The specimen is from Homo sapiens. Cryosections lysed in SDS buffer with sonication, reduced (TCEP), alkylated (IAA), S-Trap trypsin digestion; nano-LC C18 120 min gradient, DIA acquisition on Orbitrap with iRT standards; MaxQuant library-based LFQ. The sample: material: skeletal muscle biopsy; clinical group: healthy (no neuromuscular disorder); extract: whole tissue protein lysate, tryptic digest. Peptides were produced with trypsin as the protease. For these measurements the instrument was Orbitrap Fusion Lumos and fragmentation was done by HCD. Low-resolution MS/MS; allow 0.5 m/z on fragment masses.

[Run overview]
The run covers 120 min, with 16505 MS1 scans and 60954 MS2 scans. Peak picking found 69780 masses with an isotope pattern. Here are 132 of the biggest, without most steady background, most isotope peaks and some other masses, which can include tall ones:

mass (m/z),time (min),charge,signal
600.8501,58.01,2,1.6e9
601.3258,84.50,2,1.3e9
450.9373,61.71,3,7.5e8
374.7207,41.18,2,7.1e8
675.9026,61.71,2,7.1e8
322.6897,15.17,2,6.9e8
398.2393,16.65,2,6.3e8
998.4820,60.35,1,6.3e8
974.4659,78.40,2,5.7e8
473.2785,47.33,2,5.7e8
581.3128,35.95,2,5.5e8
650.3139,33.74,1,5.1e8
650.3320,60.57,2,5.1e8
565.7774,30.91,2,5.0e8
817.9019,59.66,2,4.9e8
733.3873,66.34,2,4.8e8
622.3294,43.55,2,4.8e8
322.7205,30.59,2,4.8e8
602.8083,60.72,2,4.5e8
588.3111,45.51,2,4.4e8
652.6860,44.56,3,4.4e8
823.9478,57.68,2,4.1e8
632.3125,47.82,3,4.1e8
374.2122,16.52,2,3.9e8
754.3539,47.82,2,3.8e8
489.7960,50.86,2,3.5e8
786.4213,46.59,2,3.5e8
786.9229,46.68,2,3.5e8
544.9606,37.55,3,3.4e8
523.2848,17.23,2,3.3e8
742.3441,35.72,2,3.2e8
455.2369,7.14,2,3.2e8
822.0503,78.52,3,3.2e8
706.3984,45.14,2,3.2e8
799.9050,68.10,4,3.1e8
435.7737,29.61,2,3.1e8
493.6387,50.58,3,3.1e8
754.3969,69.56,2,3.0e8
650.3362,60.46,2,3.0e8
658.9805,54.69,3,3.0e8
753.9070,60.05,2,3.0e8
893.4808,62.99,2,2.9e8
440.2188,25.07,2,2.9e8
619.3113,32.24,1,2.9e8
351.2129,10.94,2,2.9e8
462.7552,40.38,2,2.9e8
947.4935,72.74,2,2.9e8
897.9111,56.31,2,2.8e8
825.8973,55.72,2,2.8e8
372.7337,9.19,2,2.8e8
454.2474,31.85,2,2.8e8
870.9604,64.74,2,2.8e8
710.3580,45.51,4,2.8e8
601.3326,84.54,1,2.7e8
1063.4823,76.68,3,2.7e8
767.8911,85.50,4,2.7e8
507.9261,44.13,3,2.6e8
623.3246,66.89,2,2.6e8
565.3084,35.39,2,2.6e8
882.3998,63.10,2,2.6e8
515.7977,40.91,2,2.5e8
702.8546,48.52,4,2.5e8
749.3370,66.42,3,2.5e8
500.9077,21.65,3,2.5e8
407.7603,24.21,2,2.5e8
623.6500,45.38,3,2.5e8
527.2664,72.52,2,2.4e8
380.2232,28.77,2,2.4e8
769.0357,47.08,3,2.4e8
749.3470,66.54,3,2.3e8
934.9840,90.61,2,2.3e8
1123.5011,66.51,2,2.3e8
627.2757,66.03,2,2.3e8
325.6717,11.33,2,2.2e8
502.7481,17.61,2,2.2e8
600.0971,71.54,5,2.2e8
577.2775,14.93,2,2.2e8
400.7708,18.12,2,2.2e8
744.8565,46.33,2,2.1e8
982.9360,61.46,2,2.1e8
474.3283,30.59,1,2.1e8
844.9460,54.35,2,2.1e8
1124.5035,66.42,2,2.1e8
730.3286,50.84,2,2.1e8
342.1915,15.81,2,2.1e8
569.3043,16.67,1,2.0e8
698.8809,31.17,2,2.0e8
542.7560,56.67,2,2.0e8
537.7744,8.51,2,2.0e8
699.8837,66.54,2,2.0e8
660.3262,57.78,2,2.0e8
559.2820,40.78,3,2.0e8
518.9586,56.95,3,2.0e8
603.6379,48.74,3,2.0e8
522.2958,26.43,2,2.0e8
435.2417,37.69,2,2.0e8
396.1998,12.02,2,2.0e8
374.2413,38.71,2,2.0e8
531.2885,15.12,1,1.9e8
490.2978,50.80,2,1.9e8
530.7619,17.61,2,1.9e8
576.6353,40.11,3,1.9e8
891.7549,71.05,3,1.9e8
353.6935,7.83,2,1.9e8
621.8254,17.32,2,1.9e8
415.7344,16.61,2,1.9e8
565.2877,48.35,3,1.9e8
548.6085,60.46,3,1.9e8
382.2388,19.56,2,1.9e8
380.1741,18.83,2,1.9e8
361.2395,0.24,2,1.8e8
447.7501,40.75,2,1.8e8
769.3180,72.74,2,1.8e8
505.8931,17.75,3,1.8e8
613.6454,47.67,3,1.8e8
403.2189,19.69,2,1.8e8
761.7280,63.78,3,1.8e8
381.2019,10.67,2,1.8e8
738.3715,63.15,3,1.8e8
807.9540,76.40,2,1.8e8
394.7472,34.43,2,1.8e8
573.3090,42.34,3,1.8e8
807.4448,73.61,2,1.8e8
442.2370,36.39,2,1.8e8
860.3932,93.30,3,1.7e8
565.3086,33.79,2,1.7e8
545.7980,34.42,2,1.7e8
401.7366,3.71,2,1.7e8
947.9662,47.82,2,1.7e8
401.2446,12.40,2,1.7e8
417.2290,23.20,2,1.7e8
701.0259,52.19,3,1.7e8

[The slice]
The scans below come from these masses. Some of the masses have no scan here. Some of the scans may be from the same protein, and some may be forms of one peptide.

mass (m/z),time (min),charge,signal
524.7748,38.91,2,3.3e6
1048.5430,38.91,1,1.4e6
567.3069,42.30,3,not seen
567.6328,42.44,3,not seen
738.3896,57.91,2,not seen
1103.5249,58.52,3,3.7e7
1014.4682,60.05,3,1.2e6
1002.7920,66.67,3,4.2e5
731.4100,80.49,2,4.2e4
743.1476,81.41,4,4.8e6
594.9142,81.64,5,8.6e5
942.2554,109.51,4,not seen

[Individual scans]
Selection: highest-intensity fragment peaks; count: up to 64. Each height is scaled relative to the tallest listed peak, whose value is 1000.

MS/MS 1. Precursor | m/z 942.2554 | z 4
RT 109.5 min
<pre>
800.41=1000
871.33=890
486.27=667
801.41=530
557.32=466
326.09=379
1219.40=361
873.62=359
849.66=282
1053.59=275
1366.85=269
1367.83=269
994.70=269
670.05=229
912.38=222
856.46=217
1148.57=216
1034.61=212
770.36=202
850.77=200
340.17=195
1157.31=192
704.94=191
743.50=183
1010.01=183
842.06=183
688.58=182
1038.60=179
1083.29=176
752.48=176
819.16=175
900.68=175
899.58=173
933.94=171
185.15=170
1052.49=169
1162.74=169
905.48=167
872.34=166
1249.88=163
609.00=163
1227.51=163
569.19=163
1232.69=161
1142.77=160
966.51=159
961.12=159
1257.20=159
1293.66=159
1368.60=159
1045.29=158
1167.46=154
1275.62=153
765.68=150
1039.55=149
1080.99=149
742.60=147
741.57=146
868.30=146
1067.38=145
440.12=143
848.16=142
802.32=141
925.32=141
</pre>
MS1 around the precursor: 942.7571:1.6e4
Peptide candidates:
1. DPLNETVVGLYQKSSLKLLSTLFANYAGADAPIEK (very strong)
Source protein: Myosin-7 (MYH7, P12883)
Ion assignments: 185.15: a2, 326.09: b3, 440.12: b4, 486.27: y4, 557.32: y5, 569.19: b5, 743.50: y7, 800.41: y8, 801.41: y8 13C, 868.30: b8, 871.33: y9, 872.34: y9 13C, 925.32: b9, 1034.61: y10, 1038.60: b10, 1039.55: b10 13C, 1148.57: y11, 1219.40: y23(2+) or y12, 1366.85: b25(2+) or y13

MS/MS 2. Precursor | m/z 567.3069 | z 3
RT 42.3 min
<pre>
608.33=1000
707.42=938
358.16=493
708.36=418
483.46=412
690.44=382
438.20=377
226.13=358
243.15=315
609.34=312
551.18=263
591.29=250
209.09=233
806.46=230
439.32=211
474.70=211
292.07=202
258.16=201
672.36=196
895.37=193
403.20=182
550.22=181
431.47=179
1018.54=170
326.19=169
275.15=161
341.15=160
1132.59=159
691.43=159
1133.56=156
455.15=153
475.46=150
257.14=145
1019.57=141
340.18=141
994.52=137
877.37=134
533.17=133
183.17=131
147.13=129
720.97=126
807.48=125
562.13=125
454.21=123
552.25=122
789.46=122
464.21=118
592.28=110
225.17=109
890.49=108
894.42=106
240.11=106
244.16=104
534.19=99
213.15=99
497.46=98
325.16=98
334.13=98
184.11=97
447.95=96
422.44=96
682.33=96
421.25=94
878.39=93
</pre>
Peptide candidates:
1. NKDPLNE[Dehydrated]TVVGLYQK (moderate)
2. NKDPLNET[Dehydrated]VVGLYQK (very weak)
The doubt is over which residue is modified.
Source protein: Myosin-7 (MYH7, P12883) (or a close relative)
Ion assignments (first sequence): 147.13: y1, 226.13: b2-NH3, 243.15: b2, 257.14: y2-H2O, 258.16: y2-NH3, 275.15: y2, 340.18: b3-H2O, 341.15: b3-NH3, 358.16: b3, 438.20: y3, 447.95: b8(2+), 454.21: y8(2+), 455.15: b4, 497.46: b9(2+), 551.18: y4 or b5-NH3, 591.29: y5-NH3, 592.28: y5-NH3 13C, 608.33: y5, 609.34: y5 13C, 672.36: y12(2+), 682.33: b6, 707.42: y6, 708.36: y6 13C, 789.46: y7-NH3, 806.46: y7, 807.48: y7 13C, 890.49: y8-NH3, 894.42: b8, 1018.54: y9, 1132.59: y10

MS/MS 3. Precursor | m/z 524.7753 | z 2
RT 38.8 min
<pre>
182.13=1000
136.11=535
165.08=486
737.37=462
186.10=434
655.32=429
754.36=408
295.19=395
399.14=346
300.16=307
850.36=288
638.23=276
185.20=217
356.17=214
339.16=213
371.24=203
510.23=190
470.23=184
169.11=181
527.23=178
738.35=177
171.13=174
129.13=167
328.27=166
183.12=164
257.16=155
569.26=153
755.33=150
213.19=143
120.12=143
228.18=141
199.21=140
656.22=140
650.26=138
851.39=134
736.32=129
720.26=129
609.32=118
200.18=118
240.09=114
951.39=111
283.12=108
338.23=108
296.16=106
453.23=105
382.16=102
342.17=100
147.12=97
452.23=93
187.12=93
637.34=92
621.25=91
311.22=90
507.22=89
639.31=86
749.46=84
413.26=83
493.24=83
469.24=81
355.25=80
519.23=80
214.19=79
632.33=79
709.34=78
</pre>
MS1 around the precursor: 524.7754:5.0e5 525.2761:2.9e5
Peptide candidates:
1. GQNVQQVIY (very strong)
Source protein: Myosin-7 (MYH7, P12883)
Ion assignments: 136.11: imm. Y, 169.11: b2-NH3, 182.13: y1, 186.10: b2, 283.12: b3-NH3, 295.19: y2, 300.16: b3, 371.24: a4, 382.16: b4-NH3, 399.14: b4, 510.23: b5-NH3, 527.23: b5, 632.33: y5-H2O, 637.34: b6-H2O, 650.26: y5, 655.32: b6, 656.22: b6 13C, 736.32: b7-H2O, 737.37: b7-NH3, 738.35: b7-NH3 13C, 749.46: y6, 754.36: b7, 755.33: b7 13C

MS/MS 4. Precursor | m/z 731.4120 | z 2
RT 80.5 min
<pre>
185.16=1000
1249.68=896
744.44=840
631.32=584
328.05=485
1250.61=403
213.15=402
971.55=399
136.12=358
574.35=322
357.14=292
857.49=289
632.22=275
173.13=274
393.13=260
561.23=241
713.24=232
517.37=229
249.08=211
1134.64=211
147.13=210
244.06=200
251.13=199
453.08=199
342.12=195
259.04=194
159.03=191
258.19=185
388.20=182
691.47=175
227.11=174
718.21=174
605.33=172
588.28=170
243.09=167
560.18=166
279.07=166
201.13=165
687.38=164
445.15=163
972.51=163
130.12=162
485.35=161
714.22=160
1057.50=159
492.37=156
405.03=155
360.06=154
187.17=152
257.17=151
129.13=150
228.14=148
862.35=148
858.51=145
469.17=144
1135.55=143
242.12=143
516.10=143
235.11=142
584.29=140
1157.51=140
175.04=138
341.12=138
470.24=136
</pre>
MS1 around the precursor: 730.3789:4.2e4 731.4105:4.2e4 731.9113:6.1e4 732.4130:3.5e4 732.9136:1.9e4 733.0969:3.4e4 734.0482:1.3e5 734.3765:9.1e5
Peptide candidates:
1. IVDYNIIGWLQK (very strong)
Source protein: Myosin-7 (MYH7, P12883)
Ion assignments: 129.13: y1-H2O, 130.12: y1-NH3, 136.12: imm. Y, 147.13: y1, 159.03: imm. W, 185.16: a2, 213.15: b2, 257.17: y2-H2O, 258.19: y2-NH3, 328.05: b3, 388.20: y3, 574.35: y4, 588.28: b5-NH3, 605.33: b5, 631.32: y5, 632.22: y5 13C, 744.44: y6, 857.49: y7, 858.51: y7 13C, 971.55: y8, 972.51: y8 13C, 1057.50: b9-NH3, 1134.64: y9, 1135.55: y9 13C, 1249.68: y10, 1250.61: y10 13C

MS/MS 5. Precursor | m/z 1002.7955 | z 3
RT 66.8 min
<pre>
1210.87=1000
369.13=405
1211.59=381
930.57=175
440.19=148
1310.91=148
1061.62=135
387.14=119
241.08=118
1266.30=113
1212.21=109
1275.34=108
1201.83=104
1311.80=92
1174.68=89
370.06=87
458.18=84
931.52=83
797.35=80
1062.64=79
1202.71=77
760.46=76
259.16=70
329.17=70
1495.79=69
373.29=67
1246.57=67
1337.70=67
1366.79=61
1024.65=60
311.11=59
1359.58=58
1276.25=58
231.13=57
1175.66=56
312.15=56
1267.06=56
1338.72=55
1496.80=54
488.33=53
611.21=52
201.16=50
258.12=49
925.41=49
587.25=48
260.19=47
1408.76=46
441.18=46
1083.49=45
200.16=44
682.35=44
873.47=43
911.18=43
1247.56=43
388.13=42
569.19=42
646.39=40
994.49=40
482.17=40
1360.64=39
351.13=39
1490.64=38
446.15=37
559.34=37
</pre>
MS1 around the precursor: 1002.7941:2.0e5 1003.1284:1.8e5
Peptide candidates:
1. EEQAEPDGTEEAD[Dehydrated]KSAYLMGLNSADLLK (very weak)
2. EEQAEPD[Dehydrated]GTEEADKSAYLMGLNSADLLK (very weak)
3. EEQAEPDGT[Dehydrated]EEADKSAYLMGLNSADLLK (very weak)
4. EEQAEPDGTEE[Dehydrated]ADKSAYLMGLNSADLLK (very weak)
The doubt is over which residue is modified.
Source protein: Myosin-7 (MYH7, P12883), if the peptide is right
Ion assignments (first sequence): 231.13: a2, 241.08: b2-H2O, 259.16: b2, 369.13: b3-H2O, 370.06: b3-H2O 13C, 373.29: y3, 387.14: b3, 388.13: b3 13C, 440.19: b4-H2O, 458.18: b4, 488.33: y4, 559.34: y5, 569.19: b5-H2O, 587.25: b5, 646.39: y6, 760.46: y7, 873.47: y8, 930.57: y9, 931.52: y9 13C, 1061.62: y10, 1062.64: y10 13C, 1174.68: y11, 1175.66: y11 13C, 1201.83: y23-H2O(2+), 1210.87: y23(2+), 1266.30: y24-H2O(2+), 1275.34: y24(2+), 1310.91: y25(2+), 1337.70: y12, 1338.72: y12 13C, 1408.76: y13, 1495.79: y14, 1496.80: y14 13C

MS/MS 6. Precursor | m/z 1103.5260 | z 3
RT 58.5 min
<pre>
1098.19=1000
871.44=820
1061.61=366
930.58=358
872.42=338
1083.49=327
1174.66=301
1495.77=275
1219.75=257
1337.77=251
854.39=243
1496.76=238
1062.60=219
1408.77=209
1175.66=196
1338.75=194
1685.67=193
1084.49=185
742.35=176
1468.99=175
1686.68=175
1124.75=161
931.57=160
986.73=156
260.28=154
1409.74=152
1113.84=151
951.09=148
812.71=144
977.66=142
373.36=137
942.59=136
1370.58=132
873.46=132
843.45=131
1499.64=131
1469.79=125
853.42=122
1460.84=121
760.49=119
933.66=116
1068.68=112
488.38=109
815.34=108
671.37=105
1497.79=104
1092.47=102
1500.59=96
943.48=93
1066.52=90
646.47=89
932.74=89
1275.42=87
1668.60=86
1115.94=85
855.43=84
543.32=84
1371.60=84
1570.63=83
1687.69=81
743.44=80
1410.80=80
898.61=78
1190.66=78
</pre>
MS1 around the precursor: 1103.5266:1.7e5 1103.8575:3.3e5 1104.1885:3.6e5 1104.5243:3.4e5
Peptide candidates:
1. QREEQAEPDGTEEADKSAYLMGLNSADLLK (very strong)
Source protein: Myosin-7 (MYH7, P12883)
Ion assignments: 260.28: y2, 373.36: y3, 488.38: y4, 543.32: b4, 646.47: y6, 671.37: b5, 742.35: b6, 760.49: y7, 812.71: y15(2+), 843.45: b15(2+) or a7, 853.42: b7-H2O, 854.39: b7-NH3, 855.43: b7-NH3 13C, 871.44: b7, 872.42: b7 13C, 898.61: b16-H2O(2+), 930.58: y9, 931.57: y9 13C, 951.09: b17(2+), 977.66: b18-H2O(2+), 986.73: b18(2+), 1061.61: y10, 1062.60: y10 13C, 1066.52: b9-NH3, 1083.49: b9, 1084.49: b9 13C, 1113.84: y21(2+), 1124.75: b20(2+), 1174.66: y11, 1175.66: y11 13C, 1219.75: y23(2+), 1275.42: b23(2+) or y24-H2O(2+), 1337.77: y12, 1338.75: y12 13C, 1370.58: b12, 1371.60: b12 13C, 1408.77: y13, 1409.74: y13 13C, 1468.99: b27(2+), 1495.77: y14, 1496.76: y14 13C, 1499.64: b13, 1500.59: b13 13C, 1570.63: b14, 1685.67: b15, 1686.68: b15 13C

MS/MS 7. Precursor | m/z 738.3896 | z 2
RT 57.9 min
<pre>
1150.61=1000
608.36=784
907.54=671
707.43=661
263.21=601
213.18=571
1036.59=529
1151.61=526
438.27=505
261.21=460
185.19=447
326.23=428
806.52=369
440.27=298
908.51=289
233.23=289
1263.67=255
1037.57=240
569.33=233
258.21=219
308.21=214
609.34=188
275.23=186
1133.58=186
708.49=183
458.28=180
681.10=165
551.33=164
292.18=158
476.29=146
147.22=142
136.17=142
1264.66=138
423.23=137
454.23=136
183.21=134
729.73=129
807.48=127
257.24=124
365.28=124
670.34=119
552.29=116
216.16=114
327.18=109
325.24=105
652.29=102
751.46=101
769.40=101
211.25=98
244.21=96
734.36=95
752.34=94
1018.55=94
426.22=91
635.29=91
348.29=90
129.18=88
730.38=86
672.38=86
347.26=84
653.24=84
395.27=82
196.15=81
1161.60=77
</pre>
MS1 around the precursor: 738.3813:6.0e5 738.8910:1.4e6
Against scan 1, this peptide measures about 2290.23 Da lighter. Recurring here: scan 1's b3, b4 and b5.
Peptide candidates:
1. DPLNETVVGLYQK (very strong)
Source protein: Myosin-7 (MYH7, P12883) (or a close relative)
Ion assignments: 129.18: y1-H2O, 136.17: imm. Y, 147.22: y1, 185.19: a2, 213.18: b2, 257.24: y2-H2O, 258.21: y2-NH3, 275.23: y2, 308.21: b3-H2O, 326.23: b3, 423.23: b4-NH3, 438.27: y3, 440.27: b4, 551.33: y4, 569.33: b5, 608.36: y5, 609.34: y5 13C, 652.29: b6-H2O, 670.34: b6, 681.10: y12(2+), 707.43: y6, 708.49: y6 13C, 751.46: b7-H2O, 769.40: b7, 806.52: y7, 807.48: y7 13C, 907.54: y8, 1018.55: y9-H2O, 1036.59: y9, 1037.57: y9 13C, 1133.58: y10-NH3, 1150.61: y10, 1151.61: y10 13C, 1263.67: y11, 1264.66: y11 13C

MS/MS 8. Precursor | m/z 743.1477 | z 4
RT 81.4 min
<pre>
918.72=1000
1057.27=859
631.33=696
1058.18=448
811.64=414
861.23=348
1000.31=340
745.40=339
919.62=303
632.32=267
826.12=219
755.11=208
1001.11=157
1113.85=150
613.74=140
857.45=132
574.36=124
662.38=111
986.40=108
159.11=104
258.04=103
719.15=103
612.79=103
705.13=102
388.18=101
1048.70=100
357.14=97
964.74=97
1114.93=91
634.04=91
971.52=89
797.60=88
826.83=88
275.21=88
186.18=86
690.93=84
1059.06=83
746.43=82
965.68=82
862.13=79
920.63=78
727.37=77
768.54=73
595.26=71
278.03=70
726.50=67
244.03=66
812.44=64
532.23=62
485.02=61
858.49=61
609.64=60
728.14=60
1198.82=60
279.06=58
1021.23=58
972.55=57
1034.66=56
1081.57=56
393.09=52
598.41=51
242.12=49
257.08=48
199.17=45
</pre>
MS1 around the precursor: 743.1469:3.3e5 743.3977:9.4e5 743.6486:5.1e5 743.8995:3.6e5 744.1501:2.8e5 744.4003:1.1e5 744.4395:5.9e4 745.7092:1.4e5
Relative to scan 4, this peptide measures about 1507.75 Da heavier. The peaks in common include that scan's y3, y4, y5, y7 and y8.
Peptide candidates:
1. GKPEAHFSLIHYAGIVDYNIIGWLQK (very strong)
Source protein: Myosin-7 (MYH7, P12883)
Ion assignments: 159.11: imm. W, 186.18: b2, 242.12: b5(2+), 257.08: y2-H2O, 258.04: y2-NH3, 275.21: y2, 388.18: y3, 574.36: y4, 612.79: b17(3+), 631.33: y5, 632.32: y5 13C, 690.93: b12(2+), 705.13: b19(3+), 727.37: y6-NH3, 755.11: b14(2+), 811.64: b15(2+), 857.45: y7, 858.49: y7 13C, 861.23: b16(2+), 918.72: b17(2+), 971.52: y8, 972.55: y8 13C, 1000.31: b18(2+), 1057.27: b19(2+), 1113.85: b20(2+), 1198.82: b22(2+)

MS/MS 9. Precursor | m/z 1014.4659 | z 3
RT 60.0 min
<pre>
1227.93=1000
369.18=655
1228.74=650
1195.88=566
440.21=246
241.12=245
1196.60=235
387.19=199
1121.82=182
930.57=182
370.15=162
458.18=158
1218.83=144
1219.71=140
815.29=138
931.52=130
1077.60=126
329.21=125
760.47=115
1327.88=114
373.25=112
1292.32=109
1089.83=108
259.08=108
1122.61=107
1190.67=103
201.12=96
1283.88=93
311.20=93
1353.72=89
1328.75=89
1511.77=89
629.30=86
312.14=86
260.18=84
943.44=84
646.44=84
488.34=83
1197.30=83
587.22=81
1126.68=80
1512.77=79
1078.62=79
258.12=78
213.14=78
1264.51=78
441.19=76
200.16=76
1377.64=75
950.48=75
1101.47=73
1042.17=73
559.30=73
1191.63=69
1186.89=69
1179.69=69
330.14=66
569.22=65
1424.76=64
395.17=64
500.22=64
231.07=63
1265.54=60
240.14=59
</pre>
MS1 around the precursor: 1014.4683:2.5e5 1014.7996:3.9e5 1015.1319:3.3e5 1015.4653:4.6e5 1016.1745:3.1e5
Peptide candidates:
1. EEQAEPDGTEEADKSAYLM[Oxidation]GLNSADLLK as its M+1 isotope (weak)
Source protein: Myosin-7 (MYH7, P12883), if the peptide is right
Ion assignments: 231.07: a2, 241.12: b2-H2O, 259.08: b2, 260.18: y2, 369.18: b3-H2O, 373.25: y3, 387.19: b3, 440.21: b4-H2O, 458.18: b4, 488.34: y4, 569.22: b5-H2O, 587.22: b5, 629.30: y6-NH3, 646.44: y6, 760.47: y7, 930.57: y9, 931.52: y9 13C, 1077.60: y10, 1078.62: y10 13C, 1121.82: y21(2+), 1190.67: y11, 1191.63: y11 13C, 1218.83: y23-H2O(2+), 1227.93: y23(2+), 1292.32: y24(2+), 1327.88: y25(2+), 1353.72: y12, 1424.76: y13, 1511.77: y14, 1512.77: y14 13C

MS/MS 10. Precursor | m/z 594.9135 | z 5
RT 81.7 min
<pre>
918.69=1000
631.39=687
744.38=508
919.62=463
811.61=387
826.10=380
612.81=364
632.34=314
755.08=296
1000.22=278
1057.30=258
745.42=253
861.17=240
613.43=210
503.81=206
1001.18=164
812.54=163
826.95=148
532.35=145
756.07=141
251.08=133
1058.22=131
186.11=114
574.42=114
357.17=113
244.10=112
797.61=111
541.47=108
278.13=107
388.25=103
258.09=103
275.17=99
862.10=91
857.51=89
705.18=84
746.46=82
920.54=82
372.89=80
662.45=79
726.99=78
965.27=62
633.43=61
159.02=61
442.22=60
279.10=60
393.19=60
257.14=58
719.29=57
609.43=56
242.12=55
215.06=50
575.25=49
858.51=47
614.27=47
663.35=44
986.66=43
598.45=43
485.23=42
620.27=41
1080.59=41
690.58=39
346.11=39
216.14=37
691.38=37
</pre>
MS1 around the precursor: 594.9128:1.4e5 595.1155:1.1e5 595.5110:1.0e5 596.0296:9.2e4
Relative to scan 8, the neutral mass is about 0.97 Da heavier. Shared peaks include scan 8's b17(2+), b17(3+), b18(2+), y2, y3, y4, y5 and y7.
Peptide candidates:
1. GKPEAHFSLIHYAGIVDYN[Deamidated]IIGWLQK (moderate)
2. GKPEAHFSLIHYAGIVDYNIIGWLQK as its M+1 isotope (very weak)
The extra dalton could be deamidation or an isotope peak.
Source protein: Myosin-7 (MYH7, P12883)
Ion assignments (first sequence): 159.02: imm. W, 186.11: b2, 242.12: b5(2+), 257.14: y2-H2O, 258.09: y2-NH3, 275.17: y2, 372.89: y6(2+), 388.25: y3, 503.81: b14(3+), 574.42: y4, 575.25: y4 13C, 609.43: b11(2+), 612.81: b17(3+), 613.43: y5-H2O, 620.27: b6, 631.39: y5, 632.34: y5 13C, 744.38: y6, 745.42: y6 13C, 755.08: b14(2+), 811.61: b15(2+), 857.51: y7, 858.51: y7 13C, 861.17: b16(2+), 918.69: b17(2+), 1000.22: b18(2+), 1080.59: b10

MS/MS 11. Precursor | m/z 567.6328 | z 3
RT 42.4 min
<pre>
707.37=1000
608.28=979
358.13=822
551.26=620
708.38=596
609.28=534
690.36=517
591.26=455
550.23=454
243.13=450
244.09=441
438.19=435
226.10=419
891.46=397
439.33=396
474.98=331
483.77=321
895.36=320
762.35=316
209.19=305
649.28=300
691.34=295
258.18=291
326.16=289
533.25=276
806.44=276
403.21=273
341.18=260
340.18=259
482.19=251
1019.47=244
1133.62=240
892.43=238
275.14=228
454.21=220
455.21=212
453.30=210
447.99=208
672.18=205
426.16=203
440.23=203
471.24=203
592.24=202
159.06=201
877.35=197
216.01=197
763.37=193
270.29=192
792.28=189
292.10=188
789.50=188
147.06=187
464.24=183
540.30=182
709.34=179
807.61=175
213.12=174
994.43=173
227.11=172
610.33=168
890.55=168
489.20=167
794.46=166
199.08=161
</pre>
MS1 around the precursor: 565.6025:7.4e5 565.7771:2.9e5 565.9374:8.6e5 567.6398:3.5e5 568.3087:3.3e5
Relative to scan 7, this peptide measures about 225.11 Da heavier. Shared peaks include that scan's y1, y2, y3, y4, y5, y6 and y7. Shifted by that mass: scan 7's b6 to 895.36 (b8 here), b7 to 994.43 (b9 here).
Peptide candidates:
1. NKDPLN[Ammonia-loss]ETVVGLYQK (moderate)
Source protein: Myosin-7 (MYH7, P12883) (or a close relative), if the peptide is right
Ion assignments: 147.06: y1, 226.10: b2-NH3, 243.13: b2, 275.14: y2, 340.18: b3-H2O, 341.18: b3-NH3, 358.13: b3, 438.19: y3, 454.21: y8(2+), 533.25: y4-H2O, 540.30: a5, 550.23: b5-H2O, 551.26: y4, 591.26: y5-NH3, 592.24: y5-NH3 13C, 608.28: y5, 672.18: y12(2+), 690.36: y6-NH3, 691.34: y6-NH3 13C, 707.37: y6, 708.38: y6 13C, 806.44: y7, 807.61: y7 13C, 877.35: b8-H2O, 895.36: b8, 994.43: b9, 1019.47: y9-NH3, 1133.62: y10

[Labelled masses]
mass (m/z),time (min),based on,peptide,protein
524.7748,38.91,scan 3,GQNVQQVIY,MYH7
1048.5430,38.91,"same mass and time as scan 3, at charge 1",GQNVQQVIY,MYH7
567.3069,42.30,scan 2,NKDPLNE[Dehydrated]TVVGLYQK (site uncertain),MYH7 (or a close relative)
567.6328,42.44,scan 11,NKDPLN[Ammonia-loss]ETVVGLYQK (uncertain),"MYH7 (or a close relative), if the peptide is right"
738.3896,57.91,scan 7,DPLNETVVGLYQK,MYH7 (or a close relative)
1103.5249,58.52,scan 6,QREEQAEPDGTEEADKSAYLMGLNSADLLK,MYH7
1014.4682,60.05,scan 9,EEQAEPDGTEEADKSAYLM[Oxidation]GLNSADLLK as its M+1 isotope (only a guess),"MYH7, if the peptide is right"
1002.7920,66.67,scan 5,EEQAEPDGTEEAD[Dehydrated]KSAYLMGLNSADLLK (only a guess),"MYH7, if the peptide is right"
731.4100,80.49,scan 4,IVDYNIIGWLQK,MYH7
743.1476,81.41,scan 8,GKPEAHFSLIHYAGIVDYNIIGWLQK,MYH7
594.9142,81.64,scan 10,GKPEAHFSLIHYAGIVDYN[Deamidated]IIGWLQK (uncertain),MYH7
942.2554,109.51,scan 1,DPLNETVVGLYQKSSLKLLSTLFANYAGADAPIEK,MYH7

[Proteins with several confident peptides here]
- Scans 1, 2, 3, 4, 6, 7, 8 and 10: 7 peptides of Myosin-7 (MYH7, P12883). These scans cover residues 368-397, 414-422 and 571-633 of its 1935 residues. 2 of the peptides could also come from a close relative. Scans 5, 9 and 11 may belong here too.